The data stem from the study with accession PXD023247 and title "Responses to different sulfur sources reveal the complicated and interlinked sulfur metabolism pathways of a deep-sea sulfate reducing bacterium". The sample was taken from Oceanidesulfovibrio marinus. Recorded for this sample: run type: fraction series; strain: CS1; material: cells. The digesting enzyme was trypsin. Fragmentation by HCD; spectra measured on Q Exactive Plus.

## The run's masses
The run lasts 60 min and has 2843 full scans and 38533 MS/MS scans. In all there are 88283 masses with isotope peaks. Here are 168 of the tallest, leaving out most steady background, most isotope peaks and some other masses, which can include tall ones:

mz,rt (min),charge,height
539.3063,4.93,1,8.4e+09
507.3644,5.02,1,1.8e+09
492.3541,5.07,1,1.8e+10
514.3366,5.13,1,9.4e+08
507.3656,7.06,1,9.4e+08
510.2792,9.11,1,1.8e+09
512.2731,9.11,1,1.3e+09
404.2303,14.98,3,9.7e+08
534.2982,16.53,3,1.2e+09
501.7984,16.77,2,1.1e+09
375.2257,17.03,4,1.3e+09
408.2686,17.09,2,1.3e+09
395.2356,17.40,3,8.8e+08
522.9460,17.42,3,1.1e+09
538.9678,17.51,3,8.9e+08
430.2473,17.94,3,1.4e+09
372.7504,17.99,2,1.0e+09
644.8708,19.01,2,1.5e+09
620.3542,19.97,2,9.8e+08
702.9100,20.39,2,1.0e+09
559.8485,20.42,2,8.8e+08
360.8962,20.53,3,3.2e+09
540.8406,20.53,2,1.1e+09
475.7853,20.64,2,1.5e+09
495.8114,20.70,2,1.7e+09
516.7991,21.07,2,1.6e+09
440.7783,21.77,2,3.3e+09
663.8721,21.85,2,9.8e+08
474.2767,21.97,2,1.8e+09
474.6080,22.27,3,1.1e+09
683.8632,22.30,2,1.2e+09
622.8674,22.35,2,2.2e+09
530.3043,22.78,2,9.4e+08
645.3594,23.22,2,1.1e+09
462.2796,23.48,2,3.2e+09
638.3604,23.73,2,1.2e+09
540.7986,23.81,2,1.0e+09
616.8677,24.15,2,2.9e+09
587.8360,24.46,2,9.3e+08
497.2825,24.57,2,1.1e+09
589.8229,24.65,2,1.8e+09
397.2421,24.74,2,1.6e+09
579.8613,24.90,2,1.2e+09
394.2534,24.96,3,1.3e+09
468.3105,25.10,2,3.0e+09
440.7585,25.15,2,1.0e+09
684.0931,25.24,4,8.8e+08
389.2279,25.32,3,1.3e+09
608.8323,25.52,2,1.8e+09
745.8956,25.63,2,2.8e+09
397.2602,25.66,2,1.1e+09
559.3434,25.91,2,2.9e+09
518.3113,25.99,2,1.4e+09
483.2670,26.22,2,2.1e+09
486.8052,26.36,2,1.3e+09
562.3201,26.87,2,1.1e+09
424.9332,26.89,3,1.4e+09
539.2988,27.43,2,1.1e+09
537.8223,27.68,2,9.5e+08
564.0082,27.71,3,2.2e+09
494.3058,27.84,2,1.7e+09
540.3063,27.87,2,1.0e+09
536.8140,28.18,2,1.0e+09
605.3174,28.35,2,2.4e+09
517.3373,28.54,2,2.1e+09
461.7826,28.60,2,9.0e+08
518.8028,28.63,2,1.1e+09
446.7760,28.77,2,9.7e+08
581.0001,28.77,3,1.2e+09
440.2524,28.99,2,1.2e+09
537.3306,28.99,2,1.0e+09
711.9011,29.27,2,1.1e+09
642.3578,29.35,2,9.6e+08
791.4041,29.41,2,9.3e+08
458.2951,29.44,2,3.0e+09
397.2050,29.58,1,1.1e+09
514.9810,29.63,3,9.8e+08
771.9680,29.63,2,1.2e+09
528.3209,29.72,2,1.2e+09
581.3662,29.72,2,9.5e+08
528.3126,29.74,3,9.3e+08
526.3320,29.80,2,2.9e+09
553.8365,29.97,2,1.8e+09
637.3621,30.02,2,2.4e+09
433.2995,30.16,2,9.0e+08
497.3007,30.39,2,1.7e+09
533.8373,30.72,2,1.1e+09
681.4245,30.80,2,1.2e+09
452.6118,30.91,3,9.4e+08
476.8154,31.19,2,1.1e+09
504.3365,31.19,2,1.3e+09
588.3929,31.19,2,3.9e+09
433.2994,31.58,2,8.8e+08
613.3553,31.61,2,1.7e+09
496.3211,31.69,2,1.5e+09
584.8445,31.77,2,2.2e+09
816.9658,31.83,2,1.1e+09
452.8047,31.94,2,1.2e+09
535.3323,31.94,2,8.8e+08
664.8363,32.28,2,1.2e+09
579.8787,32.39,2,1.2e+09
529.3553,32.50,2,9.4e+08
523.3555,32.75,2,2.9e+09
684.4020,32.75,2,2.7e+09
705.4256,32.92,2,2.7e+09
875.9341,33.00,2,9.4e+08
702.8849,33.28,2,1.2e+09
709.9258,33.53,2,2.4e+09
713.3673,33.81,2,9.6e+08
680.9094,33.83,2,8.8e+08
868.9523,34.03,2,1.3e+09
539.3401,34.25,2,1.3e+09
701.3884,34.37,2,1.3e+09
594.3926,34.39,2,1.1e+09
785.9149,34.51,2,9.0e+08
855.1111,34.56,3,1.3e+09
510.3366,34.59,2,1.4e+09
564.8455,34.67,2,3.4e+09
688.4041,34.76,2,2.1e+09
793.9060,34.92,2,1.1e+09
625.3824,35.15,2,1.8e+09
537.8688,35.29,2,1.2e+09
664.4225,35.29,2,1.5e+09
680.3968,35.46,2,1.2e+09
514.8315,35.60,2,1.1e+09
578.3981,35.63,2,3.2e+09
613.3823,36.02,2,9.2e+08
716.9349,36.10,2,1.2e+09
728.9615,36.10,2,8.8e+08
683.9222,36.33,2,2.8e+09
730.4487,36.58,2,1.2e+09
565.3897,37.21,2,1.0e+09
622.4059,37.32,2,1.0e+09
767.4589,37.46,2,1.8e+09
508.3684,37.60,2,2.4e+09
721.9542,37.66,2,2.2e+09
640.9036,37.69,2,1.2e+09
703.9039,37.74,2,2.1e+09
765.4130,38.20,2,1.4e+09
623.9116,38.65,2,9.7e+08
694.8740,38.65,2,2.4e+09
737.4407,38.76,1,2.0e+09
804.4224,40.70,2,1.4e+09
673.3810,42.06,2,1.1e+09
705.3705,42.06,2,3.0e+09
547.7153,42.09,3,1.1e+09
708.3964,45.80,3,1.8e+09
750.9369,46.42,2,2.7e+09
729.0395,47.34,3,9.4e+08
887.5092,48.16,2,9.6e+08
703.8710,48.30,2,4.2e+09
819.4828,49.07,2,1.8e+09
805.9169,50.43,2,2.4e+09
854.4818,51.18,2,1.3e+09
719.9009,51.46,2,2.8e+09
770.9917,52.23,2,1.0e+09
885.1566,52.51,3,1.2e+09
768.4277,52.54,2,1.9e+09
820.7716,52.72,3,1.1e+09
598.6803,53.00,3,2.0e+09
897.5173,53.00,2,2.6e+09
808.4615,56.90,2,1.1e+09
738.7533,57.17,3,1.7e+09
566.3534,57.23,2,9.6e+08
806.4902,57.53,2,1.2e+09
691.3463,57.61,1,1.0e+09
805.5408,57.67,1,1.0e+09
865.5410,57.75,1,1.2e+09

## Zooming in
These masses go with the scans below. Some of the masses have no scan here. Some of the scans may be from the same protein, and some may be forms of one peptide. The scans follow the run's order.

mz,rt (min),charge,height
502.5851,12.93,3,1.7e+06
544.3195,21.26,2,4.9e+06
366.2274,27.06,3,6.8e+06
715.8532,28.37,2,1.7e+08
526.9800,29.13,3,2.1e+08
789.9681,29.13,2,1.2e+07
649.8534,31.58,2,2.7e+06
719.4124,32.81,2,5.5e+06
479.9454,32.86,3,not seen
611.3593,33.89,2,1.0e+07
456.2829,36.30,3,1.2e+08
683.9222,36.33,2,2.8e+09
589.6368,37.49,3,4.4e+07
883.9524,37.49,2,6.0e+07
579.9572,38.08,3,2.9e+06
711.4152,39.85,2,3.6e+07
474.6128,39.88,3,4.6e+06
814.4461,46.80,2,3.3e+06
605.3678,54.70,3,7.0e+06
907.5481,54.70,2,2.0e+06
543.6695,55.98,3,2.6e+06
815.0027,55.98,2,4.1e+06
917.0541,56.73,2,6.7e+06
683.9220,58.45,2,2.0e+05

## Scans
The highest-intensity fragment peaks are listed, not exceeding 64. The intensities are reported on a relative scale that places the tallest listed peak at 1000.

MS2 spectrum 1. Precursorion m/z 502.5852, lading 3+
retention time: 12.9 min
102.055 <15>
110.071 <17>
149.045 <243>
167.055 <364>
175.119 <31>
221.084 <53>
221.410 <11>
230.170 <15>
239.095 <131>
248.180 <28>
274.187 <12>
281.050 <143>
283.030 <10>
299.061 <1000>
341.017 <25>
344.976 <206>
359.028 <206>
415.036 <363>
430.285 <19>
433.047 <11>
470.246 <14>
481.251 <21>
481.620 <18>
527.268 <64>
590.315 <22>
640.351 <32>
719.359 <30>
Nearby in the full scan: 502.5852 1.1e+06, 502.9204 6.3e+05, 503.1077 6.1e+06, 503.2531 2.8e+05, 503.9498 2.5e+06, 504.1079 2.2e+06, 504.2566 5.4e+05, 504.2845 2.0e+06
Ions assigned: 175.119 -> y(1), 470.246 -> y(4), 527.268 -> y(5), 640.351 -> y(6), 430.285 -> b(2), 590.315 -> b(3), 719.359 -> b(4), 481.251 -> precursor-64^3+, 102.055 -> imm. E, 110.071 -> imm. H, 230.170 -> whole tag
Potential peptides:
  (tmt)-VTC(cam)EM(ox)LGSHAR - high
Source protein: Nickel pincer cofactor biosynthesis protein LarB (larB, A0A6P1ZNA3)

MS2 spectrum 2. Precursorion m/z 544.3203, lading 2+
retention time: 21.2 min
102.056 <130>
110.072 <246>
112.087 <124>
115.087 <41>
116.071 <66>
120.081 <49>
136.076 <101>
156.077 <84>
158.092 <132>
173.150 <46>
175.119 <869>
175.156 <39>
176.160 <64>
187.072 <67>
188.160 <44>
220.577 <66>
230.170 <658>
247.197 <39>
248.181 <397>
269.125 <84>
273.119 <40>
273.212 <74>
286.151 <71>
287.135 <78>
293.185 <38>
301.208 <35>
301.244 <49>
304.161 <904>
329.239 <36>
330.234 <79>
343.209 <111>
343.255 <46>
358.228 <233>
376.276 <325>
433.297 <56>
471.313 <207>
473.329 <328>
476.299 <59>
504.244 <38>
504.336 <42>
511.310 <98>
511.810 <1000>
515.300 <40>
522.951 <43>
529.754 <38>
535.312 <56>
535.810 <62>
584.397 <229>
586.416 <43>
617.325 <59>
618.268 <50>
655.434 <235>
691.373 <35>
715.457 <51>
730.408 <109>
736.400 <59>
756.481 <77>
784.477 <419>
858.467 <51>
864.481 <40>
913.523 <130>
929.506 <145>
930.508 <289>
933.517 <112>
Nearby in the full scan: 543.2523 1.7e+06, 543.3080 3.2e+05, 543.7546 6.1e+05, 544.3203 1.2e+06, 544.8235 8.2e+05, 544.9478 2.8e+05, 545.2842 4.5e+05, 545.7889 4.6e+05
Ions assigned: 175.119 -> y(1), 304.161 -> y(2), 504.244 -> y(4), 617.325 -> y(5), 730.408 -> y(6), 358.228 -> b(1), 471.313 -> b(2), 584.397 -> b(3), 655.434 -> b(4), 784.477 -> b(5), 913.523 -> b(6), 158.092 -> y(1)-17, 286.151 -> y(2)-18, 287.135 -> y(2)-17, 330.234 -> a(1), 756.481 -> a(5), 535.312 -> precursor-18^2+, 535.810 -> precursor-17^2+, 102.056 -> imm. E, 112.087 -> imm. R-17, 230.170 -> whole tag
Potential peptides:
  (tmt)-QLLAEER - very high
Source protein: HesA/MoeB/ThiF family protein (E8L03_06805, A0ABX6NEK3)

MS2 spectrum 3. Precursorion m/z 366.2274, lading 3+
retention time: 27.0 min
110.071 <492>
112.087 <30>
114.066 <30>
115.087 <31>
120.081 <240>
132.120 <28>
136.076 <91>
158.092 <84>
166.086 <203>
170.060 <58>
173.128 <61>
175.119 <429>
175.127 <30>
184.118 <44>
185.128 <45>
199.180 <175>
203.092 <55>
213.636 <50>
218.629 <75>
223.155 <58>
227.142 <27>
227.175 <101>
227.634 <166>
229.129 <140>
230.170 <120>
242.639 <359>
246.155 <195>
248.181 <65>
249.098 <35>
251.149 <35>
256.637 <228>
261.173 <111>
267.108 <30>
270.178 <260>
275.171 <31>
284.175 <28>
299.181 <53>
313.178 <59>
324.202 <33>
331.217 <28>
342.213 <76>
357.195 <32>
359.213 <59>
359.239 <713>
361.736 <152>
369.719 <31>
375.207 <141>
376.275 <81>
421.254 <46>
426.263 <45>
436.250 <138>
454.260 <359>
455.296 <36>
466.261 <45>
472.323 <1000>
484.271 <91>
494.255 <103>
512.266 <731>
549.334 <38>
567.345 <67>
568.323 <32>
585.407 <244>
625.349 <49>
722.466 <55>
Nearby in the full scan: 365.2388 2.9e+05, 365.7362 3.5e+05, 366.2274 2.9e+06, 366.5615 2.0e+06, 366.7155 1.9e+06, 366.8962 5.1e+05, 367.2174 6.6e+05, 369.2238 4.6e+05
Ions assigned: -
Potential peptides: not identified

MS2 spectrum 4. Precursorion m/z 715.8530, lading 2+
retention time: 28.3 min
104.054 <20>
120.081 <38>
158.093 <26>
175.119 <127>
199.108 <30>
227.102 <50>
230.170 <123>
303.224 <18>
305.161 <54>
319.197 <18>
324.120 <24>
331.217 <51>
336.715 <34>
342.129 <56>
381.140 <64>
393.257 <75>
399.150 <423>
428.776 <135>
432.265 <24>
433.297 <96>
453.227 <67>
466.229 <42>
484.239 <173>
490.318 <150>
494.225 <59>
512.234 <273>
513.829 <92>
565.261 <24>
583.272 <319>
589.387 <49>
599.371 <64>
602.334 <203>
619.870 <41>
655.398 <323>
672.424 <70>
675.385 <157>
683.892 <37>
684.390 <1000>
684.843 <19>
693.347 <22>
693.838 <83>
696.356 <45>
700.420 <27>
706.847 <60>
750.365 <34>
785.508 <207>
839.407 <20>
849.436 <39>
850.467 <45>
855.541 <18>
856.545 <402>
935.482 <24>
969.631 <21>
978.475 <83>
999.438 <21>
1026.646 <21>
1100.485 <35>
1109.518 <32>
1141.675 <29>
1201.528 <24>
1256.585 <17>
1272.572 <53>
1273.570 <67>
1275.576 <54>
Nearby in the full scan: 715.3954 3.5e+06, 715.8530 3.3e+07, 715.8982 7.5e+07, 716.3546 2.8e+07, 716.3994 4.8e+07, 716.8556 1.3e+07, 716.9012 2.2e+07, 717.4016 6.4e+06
Ions assigned: 175.119 -> y(1), 453.227 -> y(3), 839.407 -> y(7), 999.438 -> y(8), 1100.485 -> y(9), 331.217 -> b(1), 432.265 -> b(2), 693.347 -> b(4), 750.365 -> b(5), 849.436 -> b(6), 978.475 -> b(7), 1109.518 -> b(8), 1256.585 -> b(9), 158.093 -> y(1)-17, 305.161 -> y(2)-17, 303.224 -> a(1), 706.847 -> precursor-18^2+, 104.054 -> imm. M, 120.081 -> imm. F, 230.170 -> whole tag
Potential peptides:
  (tmt)-TTC(cam)TGVEMFR - high
Source protein: Elongation factor Tu (tuf, A0ABX6NCX7)

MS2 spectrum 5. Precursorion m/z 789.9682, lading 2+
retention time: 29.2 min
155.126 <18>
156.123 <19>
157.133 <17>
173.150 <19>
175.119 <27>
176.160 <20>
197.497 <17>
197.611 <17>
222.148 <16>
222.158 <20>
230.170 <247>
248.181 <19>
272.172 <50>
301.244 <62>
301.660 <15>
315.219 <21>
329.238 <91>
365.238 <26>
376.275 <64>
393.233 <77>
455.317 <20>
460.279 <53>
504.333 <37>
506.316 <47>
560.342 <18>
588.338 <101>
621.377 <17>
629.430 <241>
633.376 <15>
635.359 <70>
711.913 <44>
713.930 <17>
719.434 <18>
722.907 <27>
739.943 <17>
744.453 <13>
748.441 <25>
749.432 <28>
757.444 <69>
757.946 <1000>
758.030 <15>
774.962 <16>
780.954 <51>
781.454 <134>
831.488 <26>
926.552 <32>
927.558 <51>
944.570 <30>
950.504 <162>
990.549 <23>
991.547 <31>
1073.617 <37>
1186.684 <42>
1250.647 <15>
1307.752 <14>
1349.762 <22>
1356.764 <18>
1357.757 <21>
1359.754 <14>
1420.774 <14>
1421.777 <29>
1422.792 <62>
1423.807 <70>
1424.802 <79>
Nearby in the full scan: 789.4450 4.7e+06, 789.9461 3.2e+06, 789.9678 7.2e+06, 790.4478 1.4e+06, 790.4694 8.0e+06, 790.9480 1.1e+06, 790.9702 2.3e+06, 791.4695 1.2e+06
Ions assigned: 175.119 -> y(1), 272.172 -> y(2), 629.430 -> y(3), 744.453 -> y(4), 831.488 -> y(5), 944.570 -> y(6), 1073.617 -> y(7), 393.233 -> b(1), 506.316 -> b(2), 635.359 -> b(3), 748.441 -> b(4), 950.504 -> b(6), 1307.752 -> b(7), 926.552 -> y(6)-18, 365.238 -> a(1), 780.954 -> precursor-18^2+, 781.454 -> precursor-17^2+, 230.170 -> whole tag
Potential peptides:
  (tmt)-YLELSDK(tmt)PR - very high
Source protein: (Fe-S)-binding protein (E8L03_01895, A0ABX6NAZ3)

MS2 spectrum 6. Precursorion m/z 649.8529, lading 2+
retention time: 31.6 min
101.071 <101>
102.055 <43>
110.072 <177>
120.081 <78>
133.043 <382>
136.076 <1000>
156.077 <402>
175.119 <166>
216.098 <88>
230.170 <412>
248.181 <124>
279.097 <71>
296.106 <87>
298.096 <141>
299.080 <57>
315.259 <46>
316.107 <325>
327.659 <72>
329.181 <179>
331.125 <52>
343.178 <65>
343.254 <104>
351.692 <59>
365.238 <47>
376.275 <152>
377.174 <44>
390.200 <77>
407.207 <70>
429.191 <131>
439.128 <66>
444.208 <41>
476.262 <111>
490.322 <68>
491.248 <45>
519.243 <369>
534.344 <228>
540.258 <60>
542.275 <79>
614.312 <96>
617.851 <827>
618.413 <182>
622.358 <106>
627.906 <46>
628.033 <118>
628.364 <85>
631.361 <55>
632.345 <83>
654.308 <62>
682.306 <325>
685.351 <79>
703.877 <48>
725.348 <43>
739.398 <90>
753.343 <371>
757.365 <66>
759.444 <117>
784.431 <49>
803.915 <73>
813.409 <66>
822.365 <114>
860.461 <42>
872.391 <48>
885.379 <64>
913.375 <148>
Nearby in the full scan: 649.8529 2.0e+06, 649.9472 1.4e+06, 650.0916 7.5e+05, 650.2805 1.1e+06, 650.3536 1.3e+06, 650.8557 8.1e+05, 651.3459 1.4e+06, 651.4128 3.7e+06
Ions assigned: 175.119 -> y(1), 540.258 -> y(4), 759.444 -> b(5), 476.262 -> y(4)-64, 617.851 -> precursor-64^2+, 120.081 -> imm. F, 230.170 -> whole tag
Potential peptides:
  (tmt)-TTLVDAM(ox)FR - high
Source protein: Large ribosomal subunit assembly factor BipA (typA, A0A6P1ZH34)

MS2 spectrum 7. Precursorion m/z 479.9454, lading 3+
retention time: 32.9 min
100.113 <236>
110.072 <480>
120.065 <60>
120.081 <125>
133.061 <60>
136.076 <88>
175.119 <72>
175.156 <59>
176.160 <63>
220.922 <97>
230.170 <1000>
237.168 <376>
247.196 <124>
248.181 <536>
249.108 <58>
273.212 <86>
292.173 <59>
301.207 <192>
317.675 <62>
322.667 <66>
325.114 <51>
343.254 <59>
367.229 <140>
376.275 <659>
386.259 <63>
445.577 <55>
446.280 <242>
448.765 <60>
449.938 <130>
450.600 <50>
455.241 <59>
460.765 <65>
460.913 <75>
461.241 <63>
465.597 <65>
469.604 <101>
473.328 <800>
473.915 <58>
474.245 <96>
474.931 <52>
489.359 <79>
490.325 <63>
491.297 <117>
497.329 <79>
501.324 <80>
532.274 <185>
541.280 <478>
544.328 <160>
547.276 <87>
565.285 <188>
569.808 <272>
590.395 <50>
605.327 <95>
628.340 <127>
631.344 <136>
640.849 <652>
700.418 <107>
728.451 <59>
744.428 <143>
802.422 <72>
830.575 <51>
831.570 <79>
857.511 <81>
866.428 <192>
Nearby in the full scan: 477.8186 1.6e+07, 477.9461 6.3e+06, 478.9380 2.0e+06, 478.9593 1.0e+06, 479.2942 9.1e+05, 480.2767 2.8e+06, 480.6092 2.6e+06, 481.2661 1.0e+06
Ions assigned: 376.275 -> y(1), 473.328 -> y(2), 237.168 -> y(2)^2+, 565.285 -> b(3), 866.428 -> b(6), 547.276 -> b(3)-18, 120.081 -> imm. F, 230.170 -> whole tag
Potential peptides:
  (tmt)-TM(ox)SPFGVPK(tmt) - very high
Source protein: (Fe-S)-binding protein (E8L03_01895, A0ABX6NAZ3)

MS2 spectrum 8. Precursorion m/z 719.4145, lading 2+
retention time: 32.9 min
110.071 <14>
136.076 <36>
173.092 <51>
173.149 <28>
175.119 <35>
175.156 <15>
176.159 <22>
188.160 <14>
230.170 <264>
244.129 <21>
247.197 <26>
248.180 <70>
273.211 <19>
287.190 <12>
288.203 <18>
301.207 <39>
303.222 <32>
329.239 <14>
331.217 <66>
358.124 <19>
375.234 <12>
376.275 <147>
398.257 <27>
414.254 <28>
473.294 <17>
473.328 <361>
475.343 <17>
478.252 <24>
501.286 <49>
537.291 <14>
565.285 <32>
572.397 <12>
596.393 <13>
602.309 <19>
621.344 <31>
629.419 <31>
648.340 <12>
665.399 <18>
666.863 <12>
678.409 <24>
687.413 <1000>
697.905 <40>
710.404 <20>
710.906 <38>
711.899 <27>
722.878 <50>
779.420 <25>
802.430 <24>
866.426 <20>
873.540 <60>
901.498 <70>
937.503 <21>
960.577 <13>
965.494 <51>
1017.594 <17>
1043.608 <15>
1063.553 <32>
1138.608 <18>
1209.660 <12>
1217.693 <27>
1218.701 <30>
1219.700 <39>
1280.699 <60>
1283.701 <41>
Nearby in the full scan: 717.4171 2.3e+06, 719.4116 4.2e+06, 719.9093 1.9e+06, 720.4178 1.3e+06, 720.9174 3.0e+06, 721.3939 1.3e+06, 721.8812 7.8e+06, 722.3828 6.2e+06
The same neutral mass as scan 7, at another charge and at about the same time. Recurring here: scan 7's b(3), b(6), y(1) and y(2).
Ions assigned: 376.275 -> y(1), 473.328 -> y(2), 572.397 -> y(3), 629.419 -> y(4), 873.540 -> y(6), 960.577 -> y(7), 331.217 -> b(1), 478.252 -> b(2), 565.285 -> b(3), 866.426 -> b(6), 965.494 -> b(7), 1043.608 -> y(8)-64, 414.254 -> b(2)-64, 501.286 -> b(3)-64, 802.430 -> b(6)-64, 901.498 -> b(7)-64, 303.222 -> a(1), 537.291 -> a(3), 937.503 -> a(7), 687.413 -> precursor-64^2+, 710.404 -> precursor-18^2+, 230.170 -> whole tag
Potential peptides:
  (tmt)-TM(ox)SPFGVPK(tmt) - very high
Source protein: (Fe-S)-binding protein (E8L03_01895, A0ABX6NAZ3)

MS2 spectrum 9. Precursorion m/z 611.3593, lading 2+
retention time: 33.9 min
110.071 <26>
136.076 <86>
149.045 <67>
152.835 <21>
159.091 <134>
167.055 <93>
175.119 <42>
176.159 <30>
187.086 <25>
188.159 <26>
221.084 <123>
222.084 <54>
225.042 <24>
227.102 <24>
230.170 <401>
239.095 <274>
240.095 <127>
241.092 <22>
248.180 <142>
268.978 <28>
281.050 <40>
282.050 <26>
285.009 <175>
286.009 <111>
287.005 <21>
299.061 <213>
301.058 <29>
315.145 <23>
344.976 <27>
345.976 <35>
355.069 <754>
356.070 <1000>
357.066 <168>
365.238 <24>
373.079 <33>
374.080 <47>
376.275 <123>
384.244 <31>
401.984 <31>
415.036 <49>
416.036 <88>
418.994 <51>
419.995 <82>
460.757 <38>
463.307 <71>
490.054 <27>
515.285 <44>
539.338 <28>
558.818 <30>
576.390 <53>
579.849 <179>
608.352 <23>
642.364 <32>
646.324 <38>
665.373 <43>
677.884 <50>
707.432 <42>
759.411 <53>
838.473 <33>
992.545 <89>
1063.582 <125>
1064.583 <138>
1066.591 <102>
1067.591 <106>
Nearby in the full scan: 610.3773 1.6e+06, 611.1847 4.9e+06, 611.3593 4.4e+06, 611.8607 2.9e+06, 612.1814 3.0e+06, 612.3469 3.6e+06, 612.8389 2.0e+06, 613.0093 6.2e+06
Ions assigned: 376.275 -> y(1), 463.307 -> y(2), 576.390 -> y(3), 707.432 -> y(4), 838.473 -> y(5), 384.244 -> b(2), 515.285 -> b(3), 646.324 -> b(4), 759.411 -> b(5), 230.170 -> whole tag
Potential peptides:
  (tmt)-PGMMLSK(tmt) - moderate

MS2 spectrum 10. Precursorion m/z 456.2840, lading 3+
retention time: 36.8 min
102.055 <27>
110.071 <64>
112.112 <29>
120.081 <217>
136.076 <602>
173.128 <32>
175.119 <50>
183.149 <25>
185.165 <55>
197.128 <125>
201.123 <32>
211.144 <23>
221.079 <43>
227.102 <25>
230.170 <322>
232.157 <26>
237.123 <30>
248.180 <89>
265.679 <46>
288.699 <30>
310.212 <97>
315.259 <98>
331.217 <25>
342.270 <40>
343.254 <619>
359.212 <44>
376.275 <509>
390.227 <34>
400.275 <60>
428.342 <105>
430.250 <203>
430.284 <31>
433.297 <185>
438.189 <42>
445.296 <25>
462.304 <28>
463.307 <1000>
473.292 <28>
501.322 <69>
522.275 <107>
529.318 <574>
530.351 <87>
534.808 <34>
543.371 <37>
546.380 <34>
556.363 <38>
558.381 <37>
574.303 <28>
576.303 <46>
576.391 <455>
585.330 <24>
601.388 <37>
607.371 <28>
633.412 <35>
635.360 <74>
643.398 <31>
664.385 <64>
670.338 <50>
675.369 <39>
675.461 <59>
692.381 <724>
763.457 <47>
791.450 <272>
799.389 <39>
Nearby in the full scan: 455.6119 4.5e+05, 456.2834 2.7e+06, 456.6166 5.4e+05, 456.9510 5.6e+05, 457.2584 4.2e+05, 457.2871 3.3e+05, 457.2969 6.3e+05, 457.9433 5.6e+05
Ions assigned: 376.275 -> y(1), 463.307 -> y(2), 232.157 -> y(2)^2+, 576.391 -> y(3), 288.699 -> y(3)^2+, 675.461 -> y(4), 430.250 -> b(2), 529.318 -> b(3), 692.381 -> b(4), 791.450 -> b(5), 445.296 -> y(2)-18, 558.381 -> y(3)-18, 501.322 -> a(3), 664.385 -> a(4), 763.457 -> a(5), 173.128 -> LS-28 internal, 201.123 -> LS internal, 102.055 -> imm. E, 136.076 -> imm. Y, 230.170 -> whole tag
Potential peptides:
  (tmt)-AEVYVLSK(tmt) - very high
Source protein: Elongation factor Tu (tuf, A0ABX6NCX7)

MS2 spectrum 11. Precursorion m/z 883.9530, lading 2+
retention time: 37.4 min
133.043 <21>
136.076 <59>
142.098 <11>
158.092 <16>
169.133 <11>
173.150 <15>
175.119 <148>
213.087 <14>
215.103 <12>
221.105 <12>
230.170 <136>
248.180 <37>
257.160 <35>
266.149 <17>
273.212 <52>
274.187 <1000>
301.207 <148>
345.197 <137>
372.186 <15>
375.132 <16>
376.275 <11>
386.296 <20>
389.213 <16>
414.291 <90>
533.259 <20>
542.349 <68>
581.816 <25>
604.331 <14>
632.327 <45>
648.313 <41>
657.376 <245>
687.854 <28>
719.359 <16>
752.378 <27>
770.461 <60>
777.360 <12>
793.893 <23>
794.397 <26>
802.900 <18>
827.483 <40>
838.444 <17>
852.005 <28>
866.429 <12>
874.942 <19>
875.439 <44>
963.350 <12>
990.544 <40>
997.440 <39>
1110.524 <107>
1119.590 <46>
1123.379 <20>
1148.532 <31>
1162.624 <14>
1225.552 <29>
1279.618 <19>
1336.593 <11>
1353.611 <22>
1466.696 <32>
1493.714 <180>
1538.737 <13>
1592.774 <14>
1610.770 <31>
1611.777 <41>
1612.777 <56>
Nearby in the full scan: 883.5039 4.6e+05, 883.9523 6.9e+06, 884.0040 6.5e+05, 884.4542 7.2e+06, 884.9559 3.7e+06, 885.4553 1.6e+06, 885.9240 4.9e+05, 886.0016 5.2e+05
Ions assigned: 175.119 -> y(1), 274.187 -> y(2), 389.213 -> y(3), 648.313 -> y(5), 777.360 -> y(6), 997.440 -> y(8), 1110.524 -> y(9), 1225.552 -> y(10), 1353.611 -> y(11), 1466.696 -> y(12), 301.207 -> b(1), 414.291 -> b(2), 542.349 -> b(3), 657.376 -> b(4), 770.461 -> b(5), 827.483 -> b(6), 990.544 -> b(7), 1119.590 -> b(8), 1279.618 -> b(9), 1493.714 -> b(11), 1592.774 -> b(12), 158.092 -> y(1)-17, 257.160 -> y(2)-17, 372.186 -> y(3)-17, 1336.593 -> y(11)-17, 273.212 -> a(1), 386.296 -> a(2), 874.942 -> precursor-18^2+, 875.439 -> precursor-17^2+, 215.103 -> VD internal, 375.132 -> C(cam)VD internal, 133.043 -> imm. C(cam), 136.076 -> imm. Y, 230.170 -> whole tag
Potential peptides:
  (tmt)-ALQDLGYEC(cam)VDVR - very high
Source protein: (Fe-S)-binding protein (E8L03_01895, A0ABX6NAZ3)

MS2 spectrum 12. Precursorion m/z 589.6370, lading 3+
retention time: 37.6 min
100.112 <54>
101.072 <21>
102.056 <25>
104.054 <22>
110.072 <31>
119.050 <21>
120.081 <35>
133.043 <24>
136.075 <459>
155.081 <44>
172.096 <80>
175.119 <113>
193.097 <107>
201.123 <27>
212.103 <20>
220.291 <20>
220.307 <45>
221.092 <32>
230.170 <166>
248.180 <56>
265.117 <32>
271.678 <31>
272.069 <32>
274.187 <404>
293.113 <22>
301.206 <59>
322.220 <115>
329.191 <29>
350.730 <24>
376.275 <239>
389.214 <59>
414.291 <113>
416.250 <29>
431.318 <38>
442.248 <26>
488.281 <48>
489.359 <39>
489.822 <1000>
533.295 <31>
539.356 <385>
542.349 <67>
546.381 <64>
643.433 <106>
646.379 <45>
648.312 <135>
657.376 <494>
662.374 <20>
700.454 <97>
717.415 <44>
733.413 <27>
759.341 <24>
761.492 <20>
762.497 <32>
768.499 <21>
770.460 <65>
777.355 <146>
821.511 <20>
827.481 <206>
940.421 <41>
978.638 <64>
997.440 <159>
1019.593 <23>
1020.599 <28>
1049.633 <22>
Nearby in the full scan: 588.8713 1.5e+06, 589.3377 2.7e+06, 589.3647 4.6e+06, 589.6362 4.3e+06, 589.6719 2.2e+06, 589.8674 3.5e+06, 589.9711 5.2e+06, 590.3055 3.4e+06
The same neutral mass as scan 11, at another charge and at about the same time. The peaks in common include that scan's b(5), b(6), y(1), y(2), y(3), y(5), y(6) and y(8).
Ions assigned: 175.119 -> y(1), 274.187 -> y(2), 389.214 -> y(3), 488.281 -> y(4), 648.312 -> y(5), 777.355 -> y(6), 940.421 -> y(7), 997.440 -> y(8), 301.206 -> b(1), 414.291 -> b(2), 542.349 -> b(3), 657.376 -> b(4), 770.460 -> b(5), 827.481 -> b(6), 759.341 -> y(6)-18, 193.097 -> GY-28 internal, 221.092 -> GY internal, 265.117 -> YE-28 internal, 293.113 -> YE internal, 101.072 -> imm. Q, 102.056 -> imm. E, 133.043 -> imm. C(cam), 136.075 -> imm. Y, 230.170 -> whole tag
Potential peptides:
  (tmt)-ALQDLGYEC(cam)VDVR - very high
Source protein: (Fe-S)-binding protein (E8L03_01895, A0ABX6NAZ3)

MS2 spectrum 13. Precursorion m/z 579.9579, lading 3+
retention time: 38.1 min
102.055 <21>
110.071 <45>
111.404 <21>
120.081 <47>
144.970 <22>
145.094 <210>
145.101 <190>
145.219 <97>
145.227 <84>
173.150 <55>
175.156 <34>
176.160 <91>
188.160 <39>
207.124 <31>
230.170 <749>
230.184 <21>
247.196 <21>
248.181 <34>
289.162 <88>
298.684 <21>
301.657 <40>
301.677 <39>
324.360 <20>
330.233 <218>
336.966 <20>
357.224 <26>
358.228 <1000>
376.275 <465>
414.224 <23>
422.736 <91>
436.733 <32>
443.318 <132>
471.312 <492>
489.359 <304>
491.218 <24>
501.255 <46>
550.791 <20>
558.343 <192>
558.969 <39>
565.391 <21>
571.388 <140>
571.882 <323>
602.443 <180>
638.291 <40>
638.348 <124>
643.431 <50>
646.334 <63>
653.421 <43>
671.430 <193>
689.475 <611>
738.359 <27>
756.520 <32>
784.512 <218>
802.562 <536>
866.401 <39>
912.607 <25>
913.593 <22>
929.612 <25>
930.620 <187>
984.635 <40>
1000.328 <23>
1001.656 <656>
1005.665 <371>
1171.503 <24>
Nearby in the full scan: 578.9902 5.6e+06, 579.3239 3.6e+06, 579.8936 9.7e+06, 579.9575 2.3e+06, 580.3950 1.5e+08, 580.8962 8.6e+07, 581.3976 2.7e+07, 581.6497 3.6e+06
Ions assigned: 289.162 -> y(2), 491.218 -> y(4), 638.291 -> y(5), 866.401 -> y(7), 638.348 -> b(3), 436.733 -> b(5)^2+, 501.255 -> b(6)^2+, 550.791 -> b(7)^2+, 102.055 -> imm. E, 110.071 -> imm. H, 120.081 -> imm. F, 230.170 -> whole tag
Potential peptides:
  (tmt)-FFNPHEVFSDNR - high
Source protein: asparagine synthase (glutamine-hydrolyzing) (DQK91_17550, A0A6P1ZE05)

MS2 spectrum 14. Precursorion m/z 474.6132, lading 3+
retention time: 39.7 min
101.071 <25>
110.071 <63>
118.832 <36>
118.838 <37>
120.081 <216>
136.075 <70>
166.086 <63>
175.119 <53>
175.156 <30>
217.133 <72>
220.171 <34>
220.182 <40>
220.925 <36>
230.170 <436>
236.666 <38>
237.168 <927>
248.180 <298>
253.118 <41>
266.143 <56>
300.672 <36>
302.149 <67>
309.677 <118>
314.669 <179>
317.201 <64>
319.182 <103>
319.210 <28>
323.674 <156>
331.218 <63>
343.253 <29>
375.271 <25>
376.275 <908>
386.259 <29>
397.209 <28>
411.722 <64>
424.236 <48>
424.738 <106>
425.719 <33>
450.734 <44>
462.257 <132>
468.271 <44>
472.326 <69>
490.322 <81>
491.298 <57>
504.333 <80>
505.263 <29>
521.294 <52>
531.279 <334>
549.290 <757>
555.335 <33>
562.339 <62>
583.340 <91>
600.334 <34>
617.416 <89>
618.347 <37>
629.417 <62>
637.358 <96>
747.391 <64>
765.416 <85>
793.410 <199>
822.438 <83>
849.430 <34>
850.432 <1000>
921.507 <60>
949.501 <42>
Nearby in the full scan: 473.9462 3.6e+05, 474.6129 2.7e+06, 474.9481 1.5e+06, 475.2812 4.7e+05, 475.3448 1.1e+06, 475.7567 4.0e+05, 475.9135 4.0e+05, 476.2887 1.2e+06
Against scan 7, the neutral mass is about 16.00 Da lighter. Shared peaks include scan 7's y(1) and y(2)^2+. Moved by the same mass: scan 7's b(3) to 549.290, b(6) to 850.432.
Ions assigned: 376.275 -> y(1), 237.168 -> y(2)^2+, 629.417 -> y(4), 331.218 -> b(1), 462.257 -> b(2), 549.290 -> b(3), 793.410 -> b(5), 850.432 -> b(6), 949.501 -> b(7), 531.279 -> b(3)-18, 521.294 -> a(3), 765.416 -> a(5), 822.438 -> a(6), 921.507 -> a(7), 302.149 -> PFG internal, 120.081 -> imm. F, 230.170 -> whole tag
Potential peptides:
  (tmt)-TMSPFGVPK(tmt) - very high
Source protein: (Fe-S)-binding protein (E8L03_01895, A0ABX6NAZ3)

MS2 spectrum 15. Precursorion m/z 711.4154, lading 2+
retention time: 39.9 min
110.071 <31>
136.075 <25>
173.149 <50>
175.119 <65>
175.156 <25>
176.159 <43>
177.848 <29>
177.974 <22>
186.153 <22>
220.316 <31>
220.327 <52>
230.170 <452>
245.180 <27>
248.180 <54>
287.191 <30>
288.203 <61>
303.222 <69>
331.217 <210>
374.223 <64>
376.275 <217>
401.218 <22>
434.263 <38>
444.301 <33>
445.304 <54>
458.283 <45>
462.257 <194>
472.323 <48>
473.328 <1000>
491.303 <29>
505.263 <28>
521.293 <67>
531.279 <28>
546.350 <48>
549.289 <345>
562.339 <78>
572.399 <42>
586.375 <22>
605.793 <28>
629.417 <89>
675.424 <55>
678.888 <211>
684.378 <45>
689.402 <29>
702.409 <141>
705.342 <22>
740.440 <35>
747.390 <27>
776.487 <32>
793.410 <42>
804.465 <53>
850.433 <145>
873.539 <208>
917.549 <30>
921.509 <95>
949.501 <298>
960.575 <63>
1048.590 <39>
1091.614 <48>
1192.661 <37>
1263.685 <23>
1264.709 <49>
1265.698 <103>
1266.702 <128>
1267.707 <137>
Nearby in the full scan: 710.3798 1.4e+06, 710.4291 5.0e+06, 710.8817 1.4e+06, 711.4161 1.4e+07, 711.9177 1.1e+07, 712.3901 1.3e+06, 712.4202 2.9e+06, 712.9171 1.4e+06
Same neutral mass as scan 14, at another charge and at about the same time. Shared peaks include scan 14's b(1), b(2), b(3), b(5), b(6), b(7), y(1) and y(4).
Ions assigned: 376.275 -> y(1), 473.328 -> y(2), 572.399 -> y(3), 629.417 -> y(4), 776.487 -> y(5), 873.539 -> y(6), 960.575 -> y(7), 1091.614 -> y(8), 331.217 -> b(1), 462.257 -> b(2), 549.289 -> b(3), 793.410 -> b(5), 850.433 -> b(6), 949.501 -> b(7), 531.279 -> b(3)-18, 303.222 -> a(1), 434.263 -> a(2), 521.293 -> a(3), 921.509 -> a(7), 702.409 -> precursor-18^2+, 401.218 -> PFGV internal, 230.170 -> whole tag
Potential peptides:
  (tmt)-TMSPFGVPK(tmt) - very high
Source protein: (Fe-S)-binding protein (E8L03_01895, A0ABX6NAZ3)

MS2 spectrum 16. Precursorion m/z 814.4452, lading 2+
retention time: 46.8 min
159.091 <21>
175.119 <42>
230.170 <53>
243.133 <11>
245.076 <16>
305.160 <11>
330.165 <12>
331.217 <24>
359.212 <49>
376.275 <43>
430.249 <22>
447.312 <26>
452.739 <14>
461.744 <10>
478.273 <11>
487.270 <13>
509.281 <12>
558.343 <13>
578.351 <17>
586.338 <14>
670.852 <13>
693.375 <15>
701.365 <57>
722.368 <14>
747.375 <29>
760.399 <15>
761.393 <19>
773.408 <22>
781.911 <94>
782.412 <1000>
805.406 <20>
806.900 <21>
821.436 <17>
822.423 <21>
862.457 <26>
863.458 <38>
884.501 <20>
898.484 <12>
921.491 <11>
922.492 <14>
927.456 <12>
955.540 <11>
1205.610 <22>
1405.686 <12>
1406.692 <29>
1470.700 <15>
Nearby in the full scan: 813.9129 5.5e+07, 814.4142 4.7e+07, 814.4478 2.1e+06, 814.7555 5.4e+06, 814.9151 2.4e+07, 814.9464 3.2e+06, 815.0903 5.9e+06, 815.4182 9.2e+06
Ions assigned: 884.501 -> b(6), 955.540 -> b(7), 230.170 -> whole tag
Potential peptides:
  (tmt)-ILDQGQAGDNVGVL - low
Source protein: Elongation factor Tu (tuf, A0ABX6NCX7), if the peptide is right

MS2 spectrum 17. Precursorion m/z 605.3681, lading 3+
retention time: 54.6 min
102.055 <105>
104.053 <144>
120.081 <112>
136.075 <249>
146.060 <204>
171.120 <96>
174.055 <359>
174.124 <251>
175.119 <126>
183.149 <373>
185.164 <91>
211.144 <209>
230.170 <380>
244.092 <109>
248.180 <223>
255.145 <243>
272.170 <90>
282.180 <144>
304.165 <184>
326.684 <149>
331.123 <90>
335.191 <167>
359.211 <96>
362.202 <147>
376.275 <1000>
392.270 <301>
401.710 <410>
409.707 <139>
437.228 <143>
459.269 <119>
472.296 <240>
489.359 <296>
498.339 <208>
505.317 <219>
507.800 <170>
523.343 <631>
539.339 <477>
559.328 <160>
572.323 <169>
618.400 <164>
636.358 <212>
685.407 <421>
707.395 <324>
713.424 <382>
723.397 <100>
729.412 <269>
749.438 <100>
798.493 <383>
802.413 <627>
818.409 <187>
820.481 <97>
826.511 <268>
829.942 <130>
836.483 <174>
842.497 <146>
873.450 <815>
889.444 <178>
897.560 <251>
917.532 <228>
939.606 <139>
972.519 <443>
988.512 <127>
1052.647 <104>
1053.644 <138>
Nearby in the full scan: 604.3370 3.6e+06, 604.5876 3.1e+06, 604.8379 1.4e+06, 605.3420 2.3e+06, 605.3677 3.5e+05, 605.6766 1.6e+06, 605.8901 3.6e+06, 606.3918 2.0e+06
Ions assigned: 376.275 -> y(1), 505.317 -> y(2), 636.358 -> y(3), 707.395 -> y(4), 820.481 -> y(5), 917.532 -> y(6), 459.269 -> y(6)^2+, 572.323 -> b(3), 685.407 -> b(4), 798.493 -> b(5), 897.560 -> b(6), 282.180 -> PIA internal, 102.055 -> imm. E, 104.053 -> imm. M, 230.170 -> whole tag
Potential peptides:
  (tmt)-NVELIVPIAMEK(tmt) - very high
Source protein: Elongation factor Tu (tuf, A0ABX6NCX7)

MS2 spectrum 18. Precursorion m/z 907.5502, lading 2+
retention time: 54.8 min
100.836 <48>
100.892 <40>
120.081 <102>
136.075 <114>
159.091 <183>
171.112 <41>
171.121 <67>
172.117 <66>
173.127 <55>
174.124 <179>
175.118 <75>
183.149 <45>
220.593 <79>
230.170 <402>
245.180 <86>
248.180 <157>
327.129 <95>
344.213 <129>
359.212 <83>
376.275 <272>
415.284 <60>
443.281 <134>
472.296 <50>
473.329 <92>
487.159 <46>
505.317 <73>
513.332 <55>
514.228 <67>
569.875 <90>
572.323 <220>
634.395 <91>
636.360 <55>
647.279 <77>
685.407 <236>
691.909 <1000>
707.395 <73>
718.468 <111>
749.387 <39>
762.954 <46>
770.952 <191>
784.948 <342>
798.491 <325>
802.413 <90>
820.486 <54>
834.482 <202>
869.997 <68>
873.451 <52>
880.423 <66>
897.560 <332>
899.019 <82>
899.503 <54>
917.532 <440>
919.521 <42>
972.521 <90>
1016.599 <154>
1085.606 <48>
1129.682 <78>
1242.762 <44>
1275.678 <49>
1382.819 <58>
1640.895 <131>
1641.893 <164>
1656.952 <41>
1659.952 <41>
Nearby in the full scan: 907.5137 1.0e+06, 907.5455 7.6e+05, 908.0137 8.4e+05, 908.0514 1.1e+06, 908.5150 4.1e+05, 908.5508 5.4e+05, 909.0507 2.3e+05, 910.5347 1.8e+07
The same neutral mass as scan 17, at another charge and at about the same time. Recurring here: scan 17's b(5), b(6), y(1), y(2), y(3), y(4), y(5) and y(6).
Ions assigned: 376.275 -> y(1), 505.317 -> y(2), 636.360 -> y(3), 707.395 -> y(4), 820.486 -> y(5), 917.532 -> y(6), 1016.599 -> y(7), 1129.682 -> y(8), 1242.762 -> y(9), 344.213 -> b(1), 443.281 -> b(2), 572.323 -> b(3), 685.407 -> b(4), 798.491 -> b(5), 897.560 -> b(6), 415.284 -> a(2), 230.170 -> whole tag
Potential peptides:
  (tmt)-NVELIVPIAMEK(tmt) - very high
Source protein: Elongation factor Tu (tuf, A0ABX6NCX7)

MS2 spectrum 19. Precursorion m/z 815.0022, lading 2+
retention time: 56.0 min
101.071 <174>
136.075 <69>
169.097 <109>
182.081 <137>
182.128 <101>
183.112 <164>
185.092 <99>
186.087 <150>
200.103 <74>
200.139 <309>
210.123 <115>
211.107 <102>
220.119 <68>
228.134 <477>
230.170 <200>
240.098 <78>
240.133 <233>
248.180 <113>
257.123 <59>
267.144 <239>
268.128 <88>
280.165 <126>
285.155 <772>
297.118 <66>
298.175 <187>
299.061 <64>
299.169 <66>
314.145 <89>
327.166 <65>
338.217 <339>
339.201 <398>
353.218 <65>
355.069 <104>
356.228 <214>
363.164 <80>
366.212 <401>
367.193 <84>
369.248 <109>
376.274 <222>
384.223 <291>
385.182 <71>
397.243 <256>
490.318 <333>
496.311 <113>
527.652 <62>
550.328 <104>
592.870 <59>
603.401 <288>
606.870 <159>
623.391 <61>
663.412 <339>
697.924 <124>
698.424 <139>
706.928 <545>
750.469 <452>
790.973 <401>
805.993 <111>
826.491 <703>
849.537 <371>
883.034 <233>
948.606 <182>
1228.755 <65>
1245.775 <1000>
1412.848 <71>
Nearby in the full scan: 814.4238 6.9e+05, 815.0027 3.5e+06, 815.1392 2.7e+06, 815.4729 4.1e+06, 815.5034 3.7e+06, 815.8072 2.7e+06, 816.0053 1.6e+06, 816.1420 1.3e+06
Ions assigned: 376.274 -> y(1), 490.318 -> y(2), 603.401 -> y(3), 750.469 -> y(4), 849.537 -> y(5), 948.606 -> y(6), 1245.775 -> y(9), 623.391 -> y(9)^2+, 228.134 -> b(2), 285.155 -> b(3), 384.223 -> b(4), 1228.755 -> y(9)-17, 210.123 -> b(2)-18, 211.107 -> b(2)-17, 267.144 -> b(3)-18, 268.128 -> b(3)-17, 366.212 -> b(4)-18, 367.193 -> b(4)-17, 101.071 -> a(1), 200.139 -> a(2), 356.228 -> a(4), 805.993 -> precursor-18^2+, 185.092 -> PS internal, 280.165 -> PSL-18 internal, 298.175 -> PSL internal, 353.218 -> VGVP internal, 397.243 -> VPSL internal, 496.311 -> PSLVV internal, 230.170 -> whole tag
Potential peptides:
  QVGVPSLVVFLNK(tmt) - very high
Source protein: Elongation factor Tu (tuf, A0ABX6NCX7)

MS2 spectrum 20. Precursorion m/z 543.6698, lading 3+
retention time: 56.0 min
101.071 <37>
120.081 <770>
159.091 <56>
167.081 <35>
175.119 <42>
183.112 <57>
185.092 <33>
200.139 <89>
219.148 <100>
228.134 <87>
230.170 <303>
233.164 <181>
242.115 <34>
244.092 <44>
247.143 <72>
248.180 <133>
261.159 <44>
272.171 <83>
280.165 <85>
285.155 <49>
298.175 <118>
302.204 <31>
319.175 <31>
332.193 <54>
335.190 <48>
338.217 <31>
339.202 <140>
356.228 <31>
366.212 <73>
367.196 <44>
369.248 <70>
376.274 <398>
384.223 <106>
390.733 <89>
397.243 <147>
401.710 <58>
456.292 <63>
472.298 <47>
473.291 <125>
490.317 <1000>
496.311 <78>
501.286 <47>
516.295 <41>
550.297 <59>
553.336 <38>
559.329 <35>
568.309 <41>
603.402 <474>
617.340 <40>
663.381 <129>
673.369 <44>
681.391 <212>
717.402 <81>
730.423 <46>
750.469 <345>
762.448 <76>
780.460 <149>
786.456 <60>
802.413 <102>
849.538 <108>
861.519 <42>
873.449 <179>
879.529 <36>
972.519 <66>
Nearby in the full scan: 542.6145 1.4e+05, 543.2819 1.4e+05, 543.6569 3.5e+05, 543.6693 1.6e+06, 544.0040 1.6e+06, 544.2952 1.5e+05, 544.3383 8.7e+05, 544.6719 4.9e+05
Same neutral mass as scan 19, at another charge and at about the same time. The peaks in common include that scan's b(2), b(3), b(4), y(1), y(2), y(3), y(4) and y(5).
Ions assigned: 376.274 -> y(1), 490.317 -> y(2), 603.402 -> y(3), 302.204 -> y(3)^2+, 750.469 -> y(4), 849.538 -> y(5), 228.134 -> b(2), 285.155 -> b(3), 384.223 -> b(4), 568.309 -> b(6), 681.391 -> b(7), 780.460 -> b(8), 879.529 -> b(9), 473.291 -> y(2)-17, 366.212 -> b(4)-18, 367.196 -> b(4)-17, 550.297 -> b(6)-18, 663.381 -> b(7)-18, 762.448 -> b(8)-18, 861.519 -> b(9)-18, 101.071 -> a(1), 200.139 -> a(2), 356.228 -> a(4), 167.081 -> PS-18 internal, 185.092 -> PS internal, 219.148 -> VF-28 internal, 233.164 -> FL-28 internal, 247.143 -> VF internal, 261.159 -> FL internal, 280.165 -> PSL-18 internal, 298.175 -> PSL internal, 397.243 -> VPSL internal, 496.311 -> PSLVV internal, 120.081 -> imm. F, 230.170 -> whole tag
Potential peptides:
  QVGVPSLVVFLNK(tmt) - very high
Source protein: Elongation factor Tu (tuf, A0ABX6NCX7)

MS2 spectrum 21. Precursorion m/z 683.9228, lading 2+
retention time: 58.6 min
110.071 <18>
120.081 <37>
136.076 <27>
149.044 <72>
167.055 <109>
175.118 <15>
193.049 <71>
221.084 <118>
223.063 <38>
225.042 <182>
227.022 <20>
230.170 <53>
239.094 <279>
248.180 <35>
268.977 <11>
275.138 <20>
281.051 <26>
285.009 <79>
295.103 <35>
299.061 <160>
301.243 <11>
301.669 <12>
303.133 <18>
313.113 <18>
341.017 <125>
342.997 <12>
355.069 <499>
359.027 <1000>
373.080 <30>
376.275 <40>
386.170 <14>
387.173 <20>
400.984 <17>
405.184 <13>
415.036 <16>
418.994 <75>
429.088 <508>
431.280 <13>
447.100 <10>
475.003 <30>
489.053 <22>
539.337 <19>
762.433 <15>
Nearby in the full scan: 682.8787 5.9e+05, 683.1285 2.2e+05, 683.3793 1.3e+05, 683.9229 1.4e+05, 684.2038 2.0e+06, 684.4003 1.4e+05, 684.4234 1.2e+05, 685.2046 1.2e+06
Ions assigned: 376.275 -> y(1), 136.076 -> imm. Y, 230.170 -> whole tag
Potential peptides:
  (tmt)-AEVYVLSK(tmt) - low
Source protein: Elongation factor Tu (tuf, A0ABX6NCX7), if the peptide is right

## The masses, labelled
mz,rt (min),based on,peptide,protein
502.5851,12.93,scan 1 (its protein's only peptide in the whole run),(tmt)-VTC(cam)EM(ox)LGSHAR,larB (rests on one peptide)
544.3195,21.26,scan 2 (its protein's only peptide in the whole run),(tmt)-QLLAEER,HesA/MoeB/ThiF family protein (A0ABX6NEK3) (rests on one peptide)
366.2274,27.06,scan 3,no label,-
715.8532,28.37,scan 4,(tmt)-TTC(cam)TGVEMFR,tuf
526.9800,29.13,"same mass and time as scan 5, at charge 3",(tmt)-YLELSDK(tmt)PR,(Fe-S)-binding protein (A0ABX6NAZ3)
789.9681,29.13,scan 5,(tmt)-YLELSDK(tmt)PR,(Fe-S)-binding protein (A0ABX6NAZ3)
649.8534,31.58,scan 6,(tmt)-TTLVDAM(ox)FR,typA
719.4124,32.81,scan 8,(tmt)-TM(ox)SPFGVPK(tmt),(Fe-S)-binding protein (A0ABX6NAZ3)
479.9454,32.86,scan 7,(tmt)-TM(ox)SPFGVPK(tmt),(Fe-S)-binding protein (A0ABX6NAZ3)
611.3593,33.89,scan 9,(tmt)-PGMMLSK(tmt) (uncertain),-
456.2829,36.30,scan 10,(tmt)-AEVYVLSK(tmt),tuf
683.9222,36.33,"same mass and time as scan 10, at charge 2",(tmt)-AEVYVLSK(tmt),tuf
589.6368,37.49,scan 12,(tmt)-ALQDLGYEC(cam)VDVR,(Fe-S)-binding protein (A0ABX6NAZ3)
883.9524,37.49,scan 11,(tmt)-ALQDLGYEC(cam)VDVR,(Fe-S)-binding protein (A0ABX6NAZ3)
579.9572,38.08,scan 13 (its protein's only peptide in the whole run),(tmt)-FFNPHEVFSDNR,asparagine synthase (glutamine-hydrolyzing) (A0A6P1ZE05) (rests on one peptide)
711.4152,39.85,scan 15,(tmt)-TMSPFGVPK(tmt),(Fe-S)-binding protein (A0ABX6NAZ3)
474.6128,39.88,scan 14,(tmt)-TMSPFGVPK(tmt),(Fe-S)-binding protein (A0ABX6NAZ3)
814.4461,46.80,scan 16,(tmt)-ILDQGQAGDNVGVL (uncertain),"tuf, if the peptide is right"
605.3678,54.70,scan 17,(tmt)-NVELIVPIAMEK(tmt),tuf
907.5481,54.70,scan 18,(tmt)-NVELIVPIAMEK(tmt),tuf
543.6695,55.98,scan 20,QVGVPSLVVFLNK(tmt),tuf
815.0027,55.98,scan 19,QVGVPSLVVFLNK(tmt),tuf
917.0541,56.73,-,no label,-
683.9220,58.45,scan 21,(tmt)-AEVYVLSK(tmt) (uncertain),"tuf, if the peptide is right"

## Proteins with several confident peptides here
- Scans 4, 10, 17, 18, 19 and 20: 4 peptides of Elongation factor Tu (tuf, A0ABX6NCX7). These scans cover residues 125-137, 257-266, 310-317 and 363-374 of its 397 residues. Scans 16 and 21 may belong here too.
- Scans 5, 7, 8, 11, 12, 14 and 15: 3 peptides of (Fe-S)-binding protein (E8L03_01895, A0ABX6NAZ3). These scans cover residues 18-26, 218-226 and 228-240 of its 308 residues.